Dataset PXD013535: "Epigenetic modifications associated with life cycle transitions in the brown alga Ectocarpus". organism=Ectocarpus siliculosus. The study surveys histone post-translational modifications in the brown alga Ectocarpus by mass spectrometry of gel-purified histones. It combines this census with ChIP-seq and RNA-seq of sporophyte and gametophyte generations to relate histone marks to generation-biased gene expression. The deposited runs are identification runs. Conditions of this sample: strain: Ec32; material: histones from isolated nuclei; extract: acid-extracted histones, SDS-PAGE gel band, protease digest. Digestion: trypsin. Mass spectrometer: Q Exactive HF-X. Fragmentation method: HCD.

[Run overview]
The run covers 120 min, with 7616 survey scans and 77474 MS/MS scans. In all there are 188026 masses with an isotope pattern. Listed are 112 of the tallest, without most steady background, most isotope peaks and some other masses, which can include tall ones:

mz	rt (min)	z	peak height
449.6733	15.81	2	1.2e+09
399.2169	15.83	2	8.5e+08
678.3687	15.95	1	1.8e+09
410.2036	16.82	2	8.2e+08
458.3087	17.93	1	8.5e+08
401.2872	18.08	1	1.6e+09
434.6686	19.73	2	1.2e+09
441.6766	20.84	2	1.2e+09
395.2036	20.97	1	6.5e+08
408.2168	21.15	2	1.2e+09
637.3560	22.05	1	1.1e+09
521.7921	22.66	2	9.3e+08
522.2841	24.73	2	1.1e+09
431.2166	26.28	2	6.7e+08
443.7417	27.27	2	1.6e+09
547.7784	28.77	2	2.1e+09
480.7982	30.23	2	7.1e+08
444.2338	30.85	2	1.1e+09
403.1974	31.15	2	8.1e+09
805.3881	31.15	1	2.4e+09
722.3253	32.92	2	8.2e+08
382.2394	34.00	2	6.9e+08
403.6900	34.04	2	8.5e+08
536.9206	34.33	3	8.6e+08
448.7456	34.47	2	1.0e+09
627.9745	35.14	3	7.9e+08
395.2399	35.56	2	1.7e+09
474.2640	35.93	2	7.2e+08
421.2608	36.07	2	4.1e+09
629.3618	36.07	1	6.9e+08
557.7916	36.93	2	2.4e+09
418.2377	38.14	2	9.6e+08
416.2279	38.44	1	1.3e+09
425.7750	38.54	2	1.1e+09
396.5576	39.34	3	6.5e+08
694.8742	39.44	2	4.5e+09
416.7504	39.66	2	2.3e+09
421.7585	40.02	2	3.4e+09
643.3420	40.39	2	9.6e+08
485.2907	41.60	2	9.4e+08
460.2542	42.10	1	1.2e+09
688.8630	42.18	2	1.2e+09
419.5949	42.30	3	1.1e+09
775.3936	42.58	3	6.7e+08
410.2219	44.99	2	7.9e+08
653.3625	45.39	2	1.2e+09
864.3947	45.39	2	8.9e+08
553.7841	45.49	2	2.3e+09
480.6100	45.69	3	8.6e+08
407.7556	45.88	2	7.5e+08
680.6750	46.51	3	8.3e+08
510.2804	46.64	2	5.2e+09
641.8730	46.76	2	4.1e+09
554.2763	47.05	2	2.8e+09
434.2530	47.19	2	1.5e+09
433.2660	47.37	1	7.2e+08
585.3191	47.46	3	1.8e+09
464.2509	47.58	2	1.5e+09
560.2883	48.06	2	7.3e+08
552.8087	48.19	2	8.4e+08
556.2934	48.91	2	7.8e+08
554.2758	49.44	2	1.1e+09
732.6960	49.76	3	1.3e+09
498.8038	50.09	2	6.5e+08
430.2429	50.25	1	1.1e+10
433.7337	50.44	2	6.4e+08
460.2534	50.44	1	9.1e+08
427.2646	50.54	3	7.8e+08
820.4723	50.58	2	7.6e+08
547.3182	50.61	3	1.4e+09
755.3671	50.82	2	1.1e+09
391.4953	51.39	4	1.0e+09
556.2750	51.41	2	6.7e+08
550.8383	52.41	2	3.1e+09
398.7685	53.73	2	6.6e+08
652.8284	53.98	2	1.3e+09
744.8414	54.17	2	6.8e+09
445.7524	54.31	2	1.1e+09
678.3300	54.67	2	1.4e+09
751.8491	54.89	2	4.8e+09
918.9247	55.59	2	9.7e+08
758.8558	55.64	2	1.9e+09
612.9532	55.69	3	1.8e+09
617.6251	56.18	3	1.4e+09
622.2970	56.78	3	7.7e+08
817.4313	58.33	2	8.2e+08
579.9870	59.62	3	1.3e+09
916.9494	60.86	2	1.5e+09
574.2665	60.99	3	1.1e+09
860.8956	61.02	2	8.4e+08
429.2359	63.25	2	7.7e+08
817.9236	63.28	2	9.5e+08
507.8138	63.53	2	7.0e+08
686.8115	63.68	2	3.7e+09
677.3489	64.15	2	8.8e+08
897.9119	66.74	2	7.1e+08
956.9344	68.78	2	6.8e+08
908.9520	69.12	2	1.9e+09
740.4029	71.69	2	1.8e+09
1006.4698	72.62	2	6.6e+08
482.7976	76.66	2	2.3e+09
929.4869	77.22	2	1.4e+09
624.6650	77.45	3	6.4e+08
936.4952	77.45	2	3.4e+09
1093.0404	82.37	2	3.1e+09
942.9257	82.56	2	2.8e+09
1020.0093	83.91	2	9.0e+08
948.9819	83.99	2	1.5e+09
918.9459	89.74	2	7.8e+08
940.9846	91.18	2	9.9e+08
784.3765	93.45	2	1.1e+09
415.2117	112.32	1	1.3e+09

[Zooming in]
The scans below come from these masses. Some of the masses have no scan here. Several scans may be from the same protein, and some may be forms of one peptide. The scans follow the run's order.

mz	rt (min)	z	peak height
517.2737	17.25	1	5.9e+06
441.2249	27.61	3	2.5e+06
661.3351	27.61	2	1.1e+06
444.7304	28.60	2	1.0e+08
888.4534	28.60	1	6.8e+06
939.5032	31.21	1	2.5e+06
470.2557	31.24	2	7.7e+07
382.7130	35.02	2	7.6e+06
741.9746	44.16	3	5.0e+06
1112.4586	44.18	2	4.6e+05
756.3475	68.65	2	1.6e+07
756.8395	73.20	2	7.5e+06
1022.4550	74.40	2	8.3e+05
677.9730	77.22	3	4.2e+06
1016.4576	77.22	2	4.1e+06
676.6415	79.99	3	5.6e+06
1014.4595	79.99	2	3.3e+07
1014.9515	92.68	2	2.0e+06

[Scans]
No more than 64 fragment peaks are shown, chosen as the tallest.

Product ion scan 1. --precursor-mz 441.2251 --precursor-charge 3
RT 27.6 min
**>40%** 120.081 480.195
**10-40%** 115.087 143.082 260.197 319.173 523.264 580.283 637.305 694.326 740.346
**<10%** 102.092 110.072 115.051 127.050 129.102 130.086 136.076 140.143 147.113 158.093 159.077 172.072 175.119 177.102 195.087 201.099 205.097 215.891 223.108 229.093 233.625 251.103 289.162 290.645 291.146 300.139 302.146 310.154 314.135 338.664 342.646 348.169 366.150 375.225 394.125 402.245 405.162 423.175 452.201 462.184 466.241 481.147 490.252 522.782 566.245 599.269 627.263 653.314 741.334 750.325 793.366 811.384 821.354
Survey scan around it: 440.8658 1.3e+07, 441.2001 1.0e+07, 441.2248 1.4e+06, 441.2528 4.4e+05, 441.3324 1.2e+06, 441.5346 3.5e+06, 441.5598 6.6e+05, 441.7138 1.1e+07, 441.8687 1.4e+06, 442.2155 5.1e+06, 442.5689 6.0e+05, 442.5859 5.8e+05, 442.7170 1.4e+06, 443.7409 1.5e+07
Proposed sequence: NYRDTGGGVLNR - probable, 90%
Source protein: Uncharacterized protein (Esi_0115_0034, D7FHY2)
Identified fragments:
mz,ion
136.076,imm Y
158.093,y1-NH3
175.119,y1
289.162,y2
402.245,y3
452.201,b9-NH3++
522.782,y10++
821.354,b8
Likely interfering peptide: HGGGGGGFGGGGFGSR (3+, m/z 440.86): b2 195.087, y3 319.173, b5 366.150, b6 423.175, y4 466.241, b7 480.195, y5 523.264, y6 580.283, b8 627.263, y7 637.305, y8 694.326

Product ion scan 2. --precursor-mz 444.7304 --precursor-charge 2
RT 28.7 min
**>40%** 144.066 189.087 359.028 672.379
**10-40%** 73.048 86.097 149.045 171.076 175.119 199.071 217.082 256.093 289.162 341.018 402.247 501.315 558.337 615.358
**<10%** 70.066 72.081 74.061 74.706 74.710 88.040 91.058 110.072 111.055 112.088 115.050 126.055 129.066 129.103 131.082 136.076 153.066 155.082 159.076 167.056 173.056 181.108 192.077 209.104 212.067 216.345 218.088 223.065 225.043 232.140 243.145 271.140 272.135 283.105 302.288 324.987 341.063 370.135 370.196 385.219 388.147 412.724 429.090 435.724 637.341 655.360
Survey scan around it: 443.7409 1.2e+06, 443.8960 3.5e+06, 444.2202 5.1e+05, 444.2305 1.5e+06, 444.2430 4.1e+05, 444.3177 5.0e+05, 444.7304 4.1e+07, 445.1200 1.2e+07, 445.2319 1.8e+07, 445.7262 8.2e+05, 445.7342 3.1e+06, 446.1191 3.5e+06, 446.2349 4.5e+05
Compared with scan 1, this peptide measures about 433.21 Da lighter. The peaks in common include scan 1's y1, y2 and y3. Moved by the same mass: scan 1's b8 to 388.147 (b5 here).
Proposed sequence: DTGGGVLNR - secure, 99%
Source protein: Uncharacterized protein (Esi_0115_0034, D7FHY2)
Identified fragments:
mz,ion
72.081,imm V
74.061,imm T
86.097,imm L/I
88.040,a1
112.088,imm R-NH3
115.050,int(GG)
131.082,int(TG-CO)
159.076,int(TG)
175.119,y1
189.087,a2
199.071,b2-H2O
217.082,b2
256.093,b3-H2O
271.140,int(GGGV)
272.135,y2-NH3
289.162,y2
370.135,b5-H2O
385.219,y3-NH3
388.147,b5
402.247,y3
435.724,precursor-H2O++
501.315,y4
558.337,y5
615.358,y6
655.360,y7-NH3
672.379,y7

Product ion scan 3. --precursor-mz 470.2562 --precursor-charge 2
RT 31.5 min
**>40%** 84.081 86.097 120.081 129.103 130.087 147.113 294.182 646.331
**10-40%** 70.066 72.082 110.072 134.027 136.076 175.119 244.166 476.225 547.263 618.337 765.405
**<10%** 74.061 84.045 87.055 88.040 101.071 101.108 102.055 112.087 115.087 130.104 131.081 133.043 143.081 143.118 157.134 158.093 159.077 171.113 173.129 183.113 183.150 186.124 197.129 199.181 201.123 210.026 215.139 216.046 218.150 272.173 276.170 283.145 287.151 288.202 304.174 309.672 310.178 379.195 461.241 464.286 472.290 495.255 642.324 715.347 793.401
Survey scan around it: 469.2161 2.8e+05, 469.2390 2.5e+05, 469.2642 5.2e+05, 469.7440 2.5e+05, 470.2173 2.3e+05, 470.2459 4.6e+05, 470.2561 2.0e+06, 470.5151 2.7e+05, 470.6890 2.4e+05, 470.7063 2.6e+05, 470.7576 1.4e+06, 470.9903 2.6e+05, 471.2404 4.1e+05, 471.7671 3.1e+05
Proposed sequence: FRGDAVFK - secure, 99%
Source protein: Uncharacterized protein (Esi_0115_0034, D7FHY2)
Identified fragments:
mz,ion
72.082,imm V
84.081,imm K-NH3
88.040,imm D
101.108,imm K
112.087,imm R-NH3
120.081,imm F
129.103,y1-H2O
130.087,y1-NH3
130.104,y1-H2O M+1
143.118,int(AV-CO)
147.113,y1
171.113,int(AV)
276.170,y2-H2O
287.151,b2-NH3
294.182,y2
304.174,b2
464.286,y4
476.225,b4
547.263,b5
618.337,a6
646.331,b6
765.405,a7
793.401,b7

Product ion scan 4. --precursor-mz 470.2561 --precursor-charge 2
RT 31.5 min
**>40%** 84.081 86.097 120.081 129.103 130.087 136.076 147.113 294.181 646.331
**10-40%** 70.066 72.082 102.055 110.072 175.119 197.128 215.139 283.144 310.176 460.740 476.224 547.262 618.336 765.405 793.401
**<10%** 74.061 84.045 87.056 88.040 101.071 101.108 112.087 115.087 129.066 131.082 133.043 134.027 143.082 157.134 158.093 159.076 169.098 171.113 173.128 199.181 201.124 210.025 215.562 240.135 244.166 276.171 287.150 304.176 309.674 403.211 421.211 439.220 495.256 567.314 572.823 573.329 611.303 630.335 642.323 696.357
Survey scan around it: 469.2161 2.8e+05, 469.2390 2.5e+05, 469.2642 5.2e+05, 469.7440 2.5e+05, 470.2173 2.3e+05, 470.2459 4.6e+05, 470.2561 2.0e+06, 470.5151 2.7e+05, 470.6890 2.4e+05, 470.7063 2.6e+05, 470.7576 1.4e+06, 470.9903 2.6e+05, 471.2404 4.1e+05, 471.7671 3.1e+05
Same precursor as scan 3 and at about the same time. Shared peaks include that scan's b2, b4, b5, b6, b7, y1 and y2.
Proposed sequence: FRGDAVFK - secure, 98%
Source protein: Uncharacterized protein (Esi_0115_0034, D7FHY2)
Identified fragments:
mz,ion
72.082,imm V
84.081,imm K-NH3
88.040,imm D
101.108,imm K
112.087,imm R-NH3
120.081,imm F
129.103,y1-H2O
130.087,y1-NH3
147.113,y1
171.113,int(AV)
276.171,y2-H2O
287.150,b2-NH3
294.181,y2
304.176,b2
476.224,b4
547.262,b5
618.336,a6
646.331,b6
765.405,a7
793.401,b7

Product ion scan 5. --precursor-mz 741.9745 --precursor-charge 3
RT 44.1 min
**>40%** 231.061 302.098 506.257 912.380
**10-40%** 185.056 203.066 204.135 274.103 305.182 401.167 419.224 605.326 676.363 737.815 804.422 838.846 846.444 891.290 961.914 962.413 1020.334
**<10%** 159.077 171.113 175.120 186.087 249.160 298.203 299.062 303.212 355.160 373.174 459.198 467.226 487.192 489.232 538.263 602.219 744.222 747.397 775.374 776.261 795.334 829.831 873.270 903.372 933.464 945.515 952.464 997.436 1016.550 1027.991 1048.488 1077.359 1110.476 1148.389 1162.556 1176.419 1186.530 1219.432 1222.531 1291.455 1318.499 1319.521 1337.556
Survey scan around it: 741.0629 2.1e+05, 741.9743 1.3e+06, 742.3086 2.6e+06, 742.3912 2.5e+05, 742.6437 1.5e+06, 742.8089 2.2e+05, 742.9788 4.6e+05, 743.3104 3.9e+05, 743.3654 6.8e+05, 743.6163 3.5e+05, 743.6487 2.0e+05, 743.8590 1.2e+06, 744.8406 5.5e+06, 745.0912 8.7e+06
Proposed sequence: DDAVFSDHDC[+71.0371]DEGAAVSNTGK - probable, 90%
Source protein: Uncharacterized protein (Esi_0115_0034, D7FHY2)
Identified fragments:
mz,ion
159.077,int(TG)
171.113,int(AV)
203.066,a2
204.135,y2
231.061,b2
274.103,a3
302.098,b3
305.182,y3
373.174,a4
401.167,b4
419.224,y4
487.192,int(FSDH)
489.232,y5-NH3
506.257,y5
605.326,y6
676.363,y7
737.815,y14++
747.397,y8
795.334,y15++
804.422,y9
838.846,y16++
903.372,y17-H2O++
912.380,y17++
933.464,y10
961.914,y18++
962.413,y18++ M+1
997.436,y19++
1048.488,y11
1176.419,b10
1222.531,y12
1291.455,b11
1337.556,y13

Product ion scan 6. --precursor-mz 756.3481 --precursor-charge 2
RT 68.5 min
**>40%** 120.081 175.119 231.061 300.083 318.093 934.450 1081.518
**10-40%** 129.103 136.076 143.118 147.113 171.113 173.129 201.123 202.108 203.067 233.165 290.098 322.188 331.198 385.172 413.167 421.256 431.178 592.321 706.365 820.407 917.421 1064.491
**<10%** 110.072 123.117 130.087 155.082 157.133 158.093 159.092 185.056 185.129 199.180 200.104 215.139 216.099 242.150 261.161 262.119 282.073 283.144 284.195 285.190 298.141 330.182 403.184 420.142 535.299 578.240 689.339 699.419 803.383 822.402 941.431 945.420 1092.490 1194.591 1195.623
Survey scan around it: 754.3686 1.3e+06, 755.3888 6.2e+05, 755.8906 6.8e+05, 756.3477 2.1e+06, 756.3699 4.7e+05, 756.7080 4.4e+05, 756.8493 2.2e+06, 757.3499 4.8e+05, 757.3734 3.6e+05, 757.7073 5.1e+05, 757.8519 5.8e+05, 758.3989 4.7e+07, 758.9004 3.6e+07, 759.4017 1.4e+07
Proposed sequence: DDSLFNNNGNVFR - secure, 99%
Source protein: Uncharacterized protein (Esi_0115_0034, D7FHY2)
Identified fragments:
mz,ion
120.081,imm F
158.093,y1-NH3
173.129,int(SL-CO)
175.119,y1
201.123,int(SL)
203.067,a2
231.061,b2
233.165,int(LF-CO)
261.161,int(LF)
262.119,int(FN)
290.098,a3
300.083,b3-H2O
318.093,b3
322.188,y2
403.184,a4
413.167,b4-H2O
421.256,y3
431.178,b4
535.299,y4
592.321,y5
689.339,y6-NH3
706.365,y6
803.383,y7-NH3
820.407,y7
917.421,y8-NH3
934.450,y8
1064.491,y9-NH3
1081.518,y9

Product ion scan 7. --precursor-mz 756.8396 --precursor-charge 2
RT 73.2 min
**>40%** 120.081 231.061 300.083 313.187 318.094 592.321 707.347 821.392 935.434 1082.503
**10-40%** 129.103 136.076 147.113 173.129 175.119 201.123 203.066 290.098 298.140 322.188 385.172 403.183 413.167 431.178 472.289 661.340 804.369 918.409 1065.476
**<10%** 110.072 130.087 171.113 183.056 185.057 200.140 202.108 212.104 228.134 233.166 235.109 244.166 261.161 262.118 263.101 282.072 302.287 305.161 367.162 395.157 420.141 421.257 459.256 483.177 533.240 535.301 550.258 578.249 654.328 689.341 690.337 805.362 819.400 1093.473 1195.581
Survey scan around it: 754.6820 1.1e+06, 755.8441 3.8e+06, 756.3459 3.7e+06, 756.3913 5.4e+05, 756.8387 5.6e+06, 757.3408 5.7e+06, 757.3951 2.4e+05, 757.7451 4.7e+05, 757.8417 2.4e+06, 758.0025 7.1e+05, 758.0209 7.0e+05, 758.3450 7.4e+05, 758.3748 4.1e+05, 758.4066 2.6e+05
Against scan 6, this peptide measures about 0.98 Da heavier. Recurring here: scan 6's b2, b3, b4, y1, y2, y3, y4 and y5. Shifted by that mass: that scan's y6 to 707.347, y7 to 821.392, y8 to 935.434, y9 to 1082.503.
Proposed sequence: DDSLFNNN[+0.9840]GNVFR - secure, 99%
Source protein: Uncharacterized protein (Esi_0115_0034, D7FHY2)
Identified fragments:
mz,ion
120.081,imm F
173.129,int(SL-CO)
175.119,y1
201.123,int(SL)
203.066,a2
231.061,b2
233.166,int(LF-CO)
261.161,int(LF)
262.118,int(FN)
290.098,a3
300.083,b3-H2O
305.161,y2-NH3
318.094,b3
322.188,y2
403.183,a4
413.167,b4-H2O
421.257,y3
431.178,b4
533.240,y9-NH3++
535.301,y4
578.249,b5
592.321,y5
707.347,y6
804.369,y7-NH3
821.392,y7
918.409,y8-NH3
935.434,y8
1065.476,y9-NH3
1082.503,y9
1195.581,y10

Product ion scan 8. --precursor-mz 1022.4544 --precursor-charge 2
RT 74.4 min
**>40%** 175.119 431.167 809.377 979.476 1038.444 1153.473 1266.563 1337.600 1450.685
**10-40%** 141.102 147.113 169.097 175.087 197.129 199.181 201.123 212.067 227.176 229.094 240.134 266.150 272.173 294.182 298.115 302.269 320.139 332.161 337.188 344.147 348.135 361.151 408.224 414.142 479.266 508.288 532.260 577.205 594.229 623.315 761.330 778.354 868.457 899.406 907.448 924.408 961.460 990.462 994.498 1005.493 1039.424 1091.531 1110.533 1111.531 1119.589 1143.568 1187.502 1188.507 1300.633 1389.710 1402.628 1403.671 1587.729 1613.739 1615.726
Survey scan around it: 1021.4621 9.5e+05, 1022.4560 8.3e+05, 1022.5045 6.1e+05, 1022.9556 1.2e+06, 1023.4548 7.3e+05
Proposed sequence: NNW[+15.9949]YLAIDNDGEDSFVR - probable, 90%
Source protein: Uncharacterized protein (Esi_0115_0034, D7FHY2)
Identified fragments:
mz,ion
175.119,y1
212.067,b2-NH3
229.094,b2
414.142,b3-NH3
431.167,b3
508.288,y4
577.205,b4-NH3
594.229,b4
623.315,y5
761.330,b6-NH3
778.354,b6
809.377,y7
899.406,y15-H2O++
924.408,y8
1038.444,y9
1153.473,y10
1266.563,y11
1337.600,y12
1450.685,y13
1613.739,y14

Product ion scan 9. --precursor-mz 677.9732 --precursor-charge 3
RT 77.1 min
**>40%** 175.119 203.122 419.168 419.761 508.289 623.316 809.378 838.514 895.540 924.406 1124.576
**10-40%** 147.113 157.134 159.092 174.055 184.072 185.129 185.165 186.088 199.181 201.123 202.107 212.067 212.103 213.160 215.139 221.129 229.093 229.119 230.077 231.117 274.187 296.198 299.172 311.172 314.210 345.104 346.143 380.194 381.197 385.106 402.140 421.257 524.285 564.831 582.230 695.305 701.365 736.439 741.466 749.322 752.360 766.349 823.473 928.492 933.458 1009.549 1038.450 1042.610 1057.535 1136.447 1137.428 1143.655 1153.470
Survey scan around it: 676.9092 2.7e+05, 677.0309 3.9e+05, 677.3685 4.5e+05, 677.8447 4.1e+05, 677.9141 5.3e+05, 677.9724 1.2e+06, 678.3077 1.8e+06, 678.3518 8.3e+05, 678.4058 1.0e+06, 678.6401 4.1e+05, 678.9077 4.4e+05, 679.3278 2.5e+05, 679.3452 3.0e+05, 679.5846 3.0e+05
Compared with scan 8, this peptide measures about 12.00 Da lighter. The peaks in common include that scan's b2, y1, y4, y5, y7, y8, y9 and y10. Moved by the same mass: that scan's b3 to 419.168, b4 to 582.230, b6 to 766.349.
Proposed sequence: NNW[+3.9949]YLAIDNDGEDSFVR - probable, 90%
Source protein: Uncharacterized protein (Esi_0115_0034, D7FHY2)
Identified fragments:
mz,ion
157.134,int(LA-CO)
159.092,imm W
175.119,y1
185.129,int(LA)
201.123,int(ID-CO)
212.067,b2-NH3
229.093,b2
229.119,int(ID)
230.077,int(DN)
274.187,y2
345.104,int(DND)
402.140,b3-NH3
419.168,b3
421.257,y3
508.289,y4
582.230,b4
623.316,y5
749.322,b6-NH3
752.360,y6
766.349,b6
809.378,y7
924.406,y8
1038.450,y9
1136.447,y10-NH3
1153.470,y10

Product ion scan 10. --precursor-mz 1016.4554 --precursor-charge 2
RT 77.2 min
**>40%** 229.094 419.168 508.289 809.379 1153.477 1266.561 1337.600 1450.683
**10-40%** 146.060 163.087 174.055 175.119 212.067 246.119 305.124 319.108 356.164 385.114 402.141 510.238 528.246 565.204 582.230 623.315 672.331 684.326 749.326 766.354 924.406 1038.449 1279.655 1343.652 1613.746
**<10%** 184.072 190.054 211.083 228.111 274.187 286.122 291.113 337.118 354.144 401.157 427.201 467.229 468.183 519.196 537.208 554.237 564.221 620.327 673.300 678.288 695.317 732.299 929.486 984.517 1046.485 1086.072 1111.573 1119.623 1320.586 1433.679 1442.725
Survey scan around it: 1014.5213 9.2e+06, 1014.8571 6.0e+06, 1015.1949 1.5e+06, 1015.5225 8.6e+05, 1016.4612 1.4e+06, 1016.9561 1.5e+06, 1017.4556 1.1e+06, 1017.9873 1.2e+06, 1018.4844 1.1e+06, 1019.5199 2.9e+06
Same neutral mass as scan 9, at another charge and at about the same time. The peaks in common include scan 9's y1, y2, y4, y5, y7, y8, y9 and y10.
Proposed sequence: NNW[+3.9949]YLAIDNDGEDSFVR - probable, 90%
Source protein: Uncharacterized protein (Esi_0115_0034, D7FHY2)
Identified fragments:
mz,ion
175.119,y1
211.083,b2-H2O
212.067,b2-NH3
229.094,b2
274.187,y2
305.124,int(NW[+3.9949])
354.144,int(W[+3.9949]Y)
401.157,b3-H2O
402.141,b3-NH3
419.168,b3
467.229,int(W[+3.9949]YL)
508.289,y4
554.237,a4
564.221,b4-H2O
565.204,b4-NH3
582.230,b4
623.315,y5
678.288,b5-NH3
695.317,b5
749.326,b6-NH3
766.354,b6
809.379,y7
924.406,y8
1038.449,y9
1153.477,y10
1266.561,y11
1337.600,y12
1450.683,y13
1613.746,y14

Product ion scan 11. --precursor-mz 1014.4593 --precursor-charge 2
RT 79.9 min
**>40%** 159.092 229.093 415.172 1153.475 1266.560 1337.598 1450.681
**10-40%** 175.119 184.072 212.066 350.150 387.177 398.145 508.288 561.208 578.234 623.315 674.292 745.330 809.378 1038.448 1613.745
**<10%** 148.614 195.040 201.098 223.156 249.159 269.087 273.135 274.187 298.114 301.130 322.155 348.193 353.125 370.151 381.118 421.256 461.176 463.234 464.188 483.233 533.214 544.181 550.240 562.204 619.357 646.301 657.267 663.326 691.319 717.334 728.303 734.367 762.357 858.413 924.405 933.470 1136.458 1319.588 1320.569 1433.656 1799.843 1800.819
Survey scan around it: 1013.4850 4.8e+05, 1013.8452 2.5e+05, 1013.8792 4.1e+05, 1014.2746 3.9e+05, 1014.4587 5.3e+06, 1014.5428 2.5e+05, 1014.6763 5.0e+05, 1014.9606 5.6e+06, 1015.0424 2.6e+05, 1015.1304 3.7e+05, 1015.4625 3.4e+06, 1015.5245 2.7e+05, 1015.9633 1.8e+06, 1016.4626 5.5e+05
Relative to scan 10, this peptide measures about 3.99 Da lighter. The peaks in common include scan 10's y7, y8, y9, y10, y11, y12, y13 and y14. Shifted by that mass: scan 10's b3 to 415.172, b4 to 578.234, b5 to 691.319, b6 to 762.357.
Proposed sequence: NNWYLAIDNDGEDSFVR - secure, 99%
Source protein: Uncharacterized protein (Esi_0115_0034, D7FHY2)
Identified fragments:
mz,ion
159.092,imm W
175.119,y1
201.098,a2
212.066,b2-NH3
229.093,b2
273.135,int(NW-CO)
274.187,y2
301.130,int(NW)
322.155,int(WY-CO)
348.193,int(YLA)
350.150,int(WY)
387.177,a3
398.145,b3-NH3
415.172,b3
421.256,y3
463.234,int(WYL)
508.288,y4
550.240,a4
561.208,b4-NH3
578.234,b4
623.315,y5
663.326,a5
674.292,b5-NH3
691.319,b5
717.334,y13-NH3++
734.367,a6
745.330,b6-NH3
762.357,b6
809.378,y7
858.413,b7-NH3
924.405,y8
1038.448,y9
1136.458,y10-NH3
1153.475,y10
1266.560,y11
1319.588,y12-H2O
1320.569,y12-NH3
1337.598,y12
1433.656,y13-NH3
1450.681,y13
1613.745,y14

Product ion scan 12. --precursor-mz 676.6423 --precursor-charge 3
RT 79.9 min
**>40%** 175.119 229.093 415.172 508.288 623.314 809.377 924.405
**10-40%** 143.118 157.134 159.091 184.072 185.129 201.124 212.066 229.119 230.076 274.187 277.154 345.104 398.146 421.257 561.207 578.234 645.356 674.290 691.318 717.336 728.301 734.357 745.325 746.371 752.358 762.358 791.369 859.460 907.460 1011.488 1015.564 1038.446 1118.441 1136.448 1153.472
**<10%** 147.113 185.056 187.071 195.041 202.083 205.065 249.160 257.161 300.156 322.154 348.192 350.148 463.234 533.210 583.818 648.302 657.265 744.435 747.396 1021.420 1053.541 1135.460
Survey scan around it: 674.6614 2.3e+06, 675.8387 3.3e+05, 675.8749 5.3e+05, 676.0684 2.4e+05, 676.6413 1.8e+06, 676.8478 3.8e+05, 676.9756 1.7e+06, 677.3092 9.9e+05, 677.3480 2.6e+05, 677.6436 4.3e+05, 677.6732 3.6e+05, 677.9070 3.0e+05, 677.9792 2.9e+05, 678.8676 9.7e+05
The same neutral mass as scan 11, in a different charge state and at about the same time. The peaks in common include that scan's y2, y3, y4, y5, y7, y8, y9 and y10.
Proposed sequence: NNWYLAIDNDGEDSFVR - secure, 99%
Source protein: Uncharacterized protein (Esi_0115_0034, D7FHY2)
Identified fragments:
mz,ion
157.134,int(LA-CO)
159.091,imm W
175.119,y1
185.129,int(LA)
187.071,int(GE)
201.124,int(ID-CO)
202.083,int(DN-CO)
212.066,b2-NH3
229.093,b2
229.119,int(ID)
230.076,int(DN)
249.160,int(YL-CO)
257.161,y2-NH3
274.187,y2
277.154,int(YL)
300.156,int(AID)
322.154,int(WY-CO)
345.104,int(DND)
348.192,int(YLA)
350.148,int(WY)
398.146,b3-NH3
415.172,b3
421.257,y3
463.234,int(WYL)
508.288,y4
561.207,b4-NH3
578.234,b4
623.314,y5
674.290,b5-NH3
691.318,b5
717.336,y13-NH3++
734.357,a6
745.325,b6-NH3
752.358,y6
762.358,b6
791.369,y7-H2O
809.377,y7
924.405,y8
1021.420,y9-NH3
1038.446,y9
1135.460,y10-H2O
1136.448,y10-NH3
1153.472,y10

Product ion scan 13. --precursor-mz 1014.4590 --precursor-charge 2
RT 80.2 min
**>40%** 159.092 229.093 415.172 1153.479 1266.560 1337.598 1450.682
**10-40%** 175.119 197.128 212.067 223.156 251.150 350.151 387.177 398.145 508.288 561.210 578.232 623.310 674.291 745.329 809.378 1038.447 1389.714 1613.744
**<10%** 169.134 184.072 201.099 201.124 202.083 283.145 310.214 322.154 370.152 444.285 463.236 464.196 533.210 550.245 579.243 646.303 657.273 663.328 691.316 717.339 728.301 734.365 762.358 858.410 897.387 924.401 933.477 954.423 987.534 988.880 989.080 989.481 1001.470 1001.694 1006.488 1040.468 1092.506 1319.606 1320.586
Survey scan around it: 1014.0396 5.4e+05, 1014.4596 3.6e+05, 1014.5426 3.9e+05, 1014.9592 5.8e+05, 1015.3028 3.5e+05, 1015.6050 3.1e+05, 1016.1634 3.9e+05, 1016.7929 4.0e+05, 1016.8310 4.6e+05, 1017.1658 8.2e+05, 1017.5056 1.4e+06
Same precursor as scan 11 and at about the same time. The peaks in common include that scan's y7, y8, y9, y10, y11, y12, y13 and y14.
Proposed sequence: NNWYLAIDNDGEDSFVR - secure, 99%
Source protein: Uncharacterized protein (Esi_0115_0034, D7FHY2)
Identified fragments:
mz,ion
159.092,imm W
175.119,y1
201.099,a2
212.067,b2-NH3
229.093,b2
322.154,int(WY-CO)
350.151,int(WY)
387.177,a3
398.145,b3-NH3
415.172,b3
463.236,int(WYL)
464.196,int(NWY)
508.288,y4
550.245,a4
561.210,b4-NH3
578.232,b4
623.310,y5
663.328,a5
674.291,b5-NH3
691.316,b5
734.365,a6
745.329,b6-NH3
762.358,b6
809.378,y7
858.410,b7-NH3
924.401,y8
1038.447,y9
1153.479,y10
1266.560,y11
1337.598,y12
1450.682,y13
1613.744,y14

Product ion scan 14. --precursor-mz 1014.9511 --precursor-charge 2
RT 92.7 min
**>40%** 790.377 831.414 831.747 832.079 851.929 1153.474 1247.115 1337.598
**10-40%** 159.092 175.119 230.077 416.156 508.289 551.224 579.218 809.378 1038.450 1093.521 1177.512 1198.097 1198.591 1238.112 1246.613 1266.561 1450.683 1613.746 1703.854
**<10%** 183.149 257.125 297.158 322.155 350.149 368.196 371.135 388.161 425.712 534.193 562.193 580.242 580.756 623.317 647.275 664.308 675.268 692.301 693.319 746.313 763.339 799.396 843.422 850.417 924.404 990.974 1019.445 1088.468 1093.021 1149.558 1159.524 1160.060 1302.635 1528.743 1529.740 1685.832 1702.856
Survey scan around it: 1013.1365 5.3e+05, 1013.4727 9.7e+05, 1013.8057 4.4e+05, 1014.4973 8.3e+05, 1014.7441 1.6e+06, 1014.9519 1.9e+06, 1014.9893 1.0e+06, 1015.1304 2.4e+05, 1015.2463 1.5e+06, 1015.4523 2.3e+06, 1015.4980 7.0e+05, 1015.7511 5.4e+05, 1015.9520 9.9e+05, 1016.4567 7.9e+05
Compared with scan 12, the neutral mass is about 0.98 Da heavier. Recurring here: scan 12's y1, y4, y5, y7, y8, y9 and y10. Moved by the same mass: that scan's b2 to 230.077, b3 to 416.156, b4 to 579.218, b5 to 692.301, b6 to 763.339.
Proposed sequence: NN[+0.9840]WYLAIDNDGEDSFVR - probable, 85% or N[+0.9840]NWYLAIDNDGEDSFVR - outside chance, 10%
Source protein: Uncharacterized protein (Esi_0115_0034, D7FHY2)
Identified fragments, assuming the first:
mz,ion
159.092,imm W
175.119,y1
230.077,b2
388.161,a3
416.156,b3
508.289,y4
551.224,a4
562.193,b4-NH3
579.218,b4
623.317,y5
664.308,a5
692.301,b5
746.313,b6-NH3
763.339,b6
809.378,y7
924.404,y8
1038.450,y9
1088.468,b9-NH3
1153.474,y10
1266.561,y11
1337.598,y12
1450.683,y13
1613.746,y14

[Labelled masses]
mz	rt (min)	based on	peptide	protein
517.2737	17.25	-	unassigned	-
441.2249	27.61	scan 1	NYRDTGGGVLNR	Uncharacterized protein (D7FHY2)
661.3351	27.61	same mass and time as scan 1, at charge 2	NYRDTGGGVLNR	Uncharacterized protein (D7FHY2)
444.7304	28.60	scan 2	DTGGGVLNR	Uncharacterized protein (D7FHY2)
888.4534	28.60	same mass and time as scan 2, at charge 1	DTGGGVLNR	Uncharacterized protein (D7FHY2)
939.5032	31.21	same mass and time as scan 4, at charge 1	FRGDAVFK	Uncharacterized protein (D7FHY2)
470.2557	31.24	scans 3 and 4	FRGDAVFK	Uncharacterized protein (D7FHY2)
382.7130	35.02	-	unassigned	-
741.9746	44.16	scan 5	DDAVFSDHDC[+71.0371]DEGAAVSNTGK	Uncharacterized protein (D7FHY2)
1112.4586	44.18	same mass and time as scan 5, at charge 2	DDAVFSDHDC[+71.0371]DEGAAVSNTGK	Uncharacterized protein (D7FHY2)
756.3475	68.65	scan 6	DDSLFNNNGNVFR	Uncharacterized protein (D7FHY2)
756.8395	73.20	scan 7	DDSLFNNN[+0.9840]GNVFR	Uncharacterized protein (D7FHY2)
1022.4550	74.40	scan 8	NNW[+15.9949]YLAIDNDGEDSFVR	Uncharacterized protein (D7FHY2)
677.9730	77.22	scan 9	NNW[+3.9949]YLAIDNDGEDSFVR	Uncharacterized protein (D7FHY2)
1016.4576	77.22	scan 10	NNW[+3.9949]YLAIDNDGEDSFVR	Uncharacterized protein (D7FHY2)
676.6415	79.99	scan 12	NNWYLAIDNDGEDSFVR	Uncharacterized protein (D7FHY2)
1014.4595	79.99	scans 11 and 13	NNWYLAIDNDGEDSFVR	Uncharacterized protein (D7FHY2)
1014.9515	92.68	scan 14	NN[+0.9840]WYLAIDNDGEDSFVR (site uncertain)	Uncharacterized protein (D7FHY2)

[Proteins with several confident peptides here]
- Scans 1, 2, 3, 4, 5, 6, 7, 8, 9, 10, 11, 12, 13 and 14: 6 peptides of Uncharacterized protein (Esi_0115_0034, D7FHY2). These scans cover residues 156-168, 176-200, 232-252 and 266-277 of its 396 residues.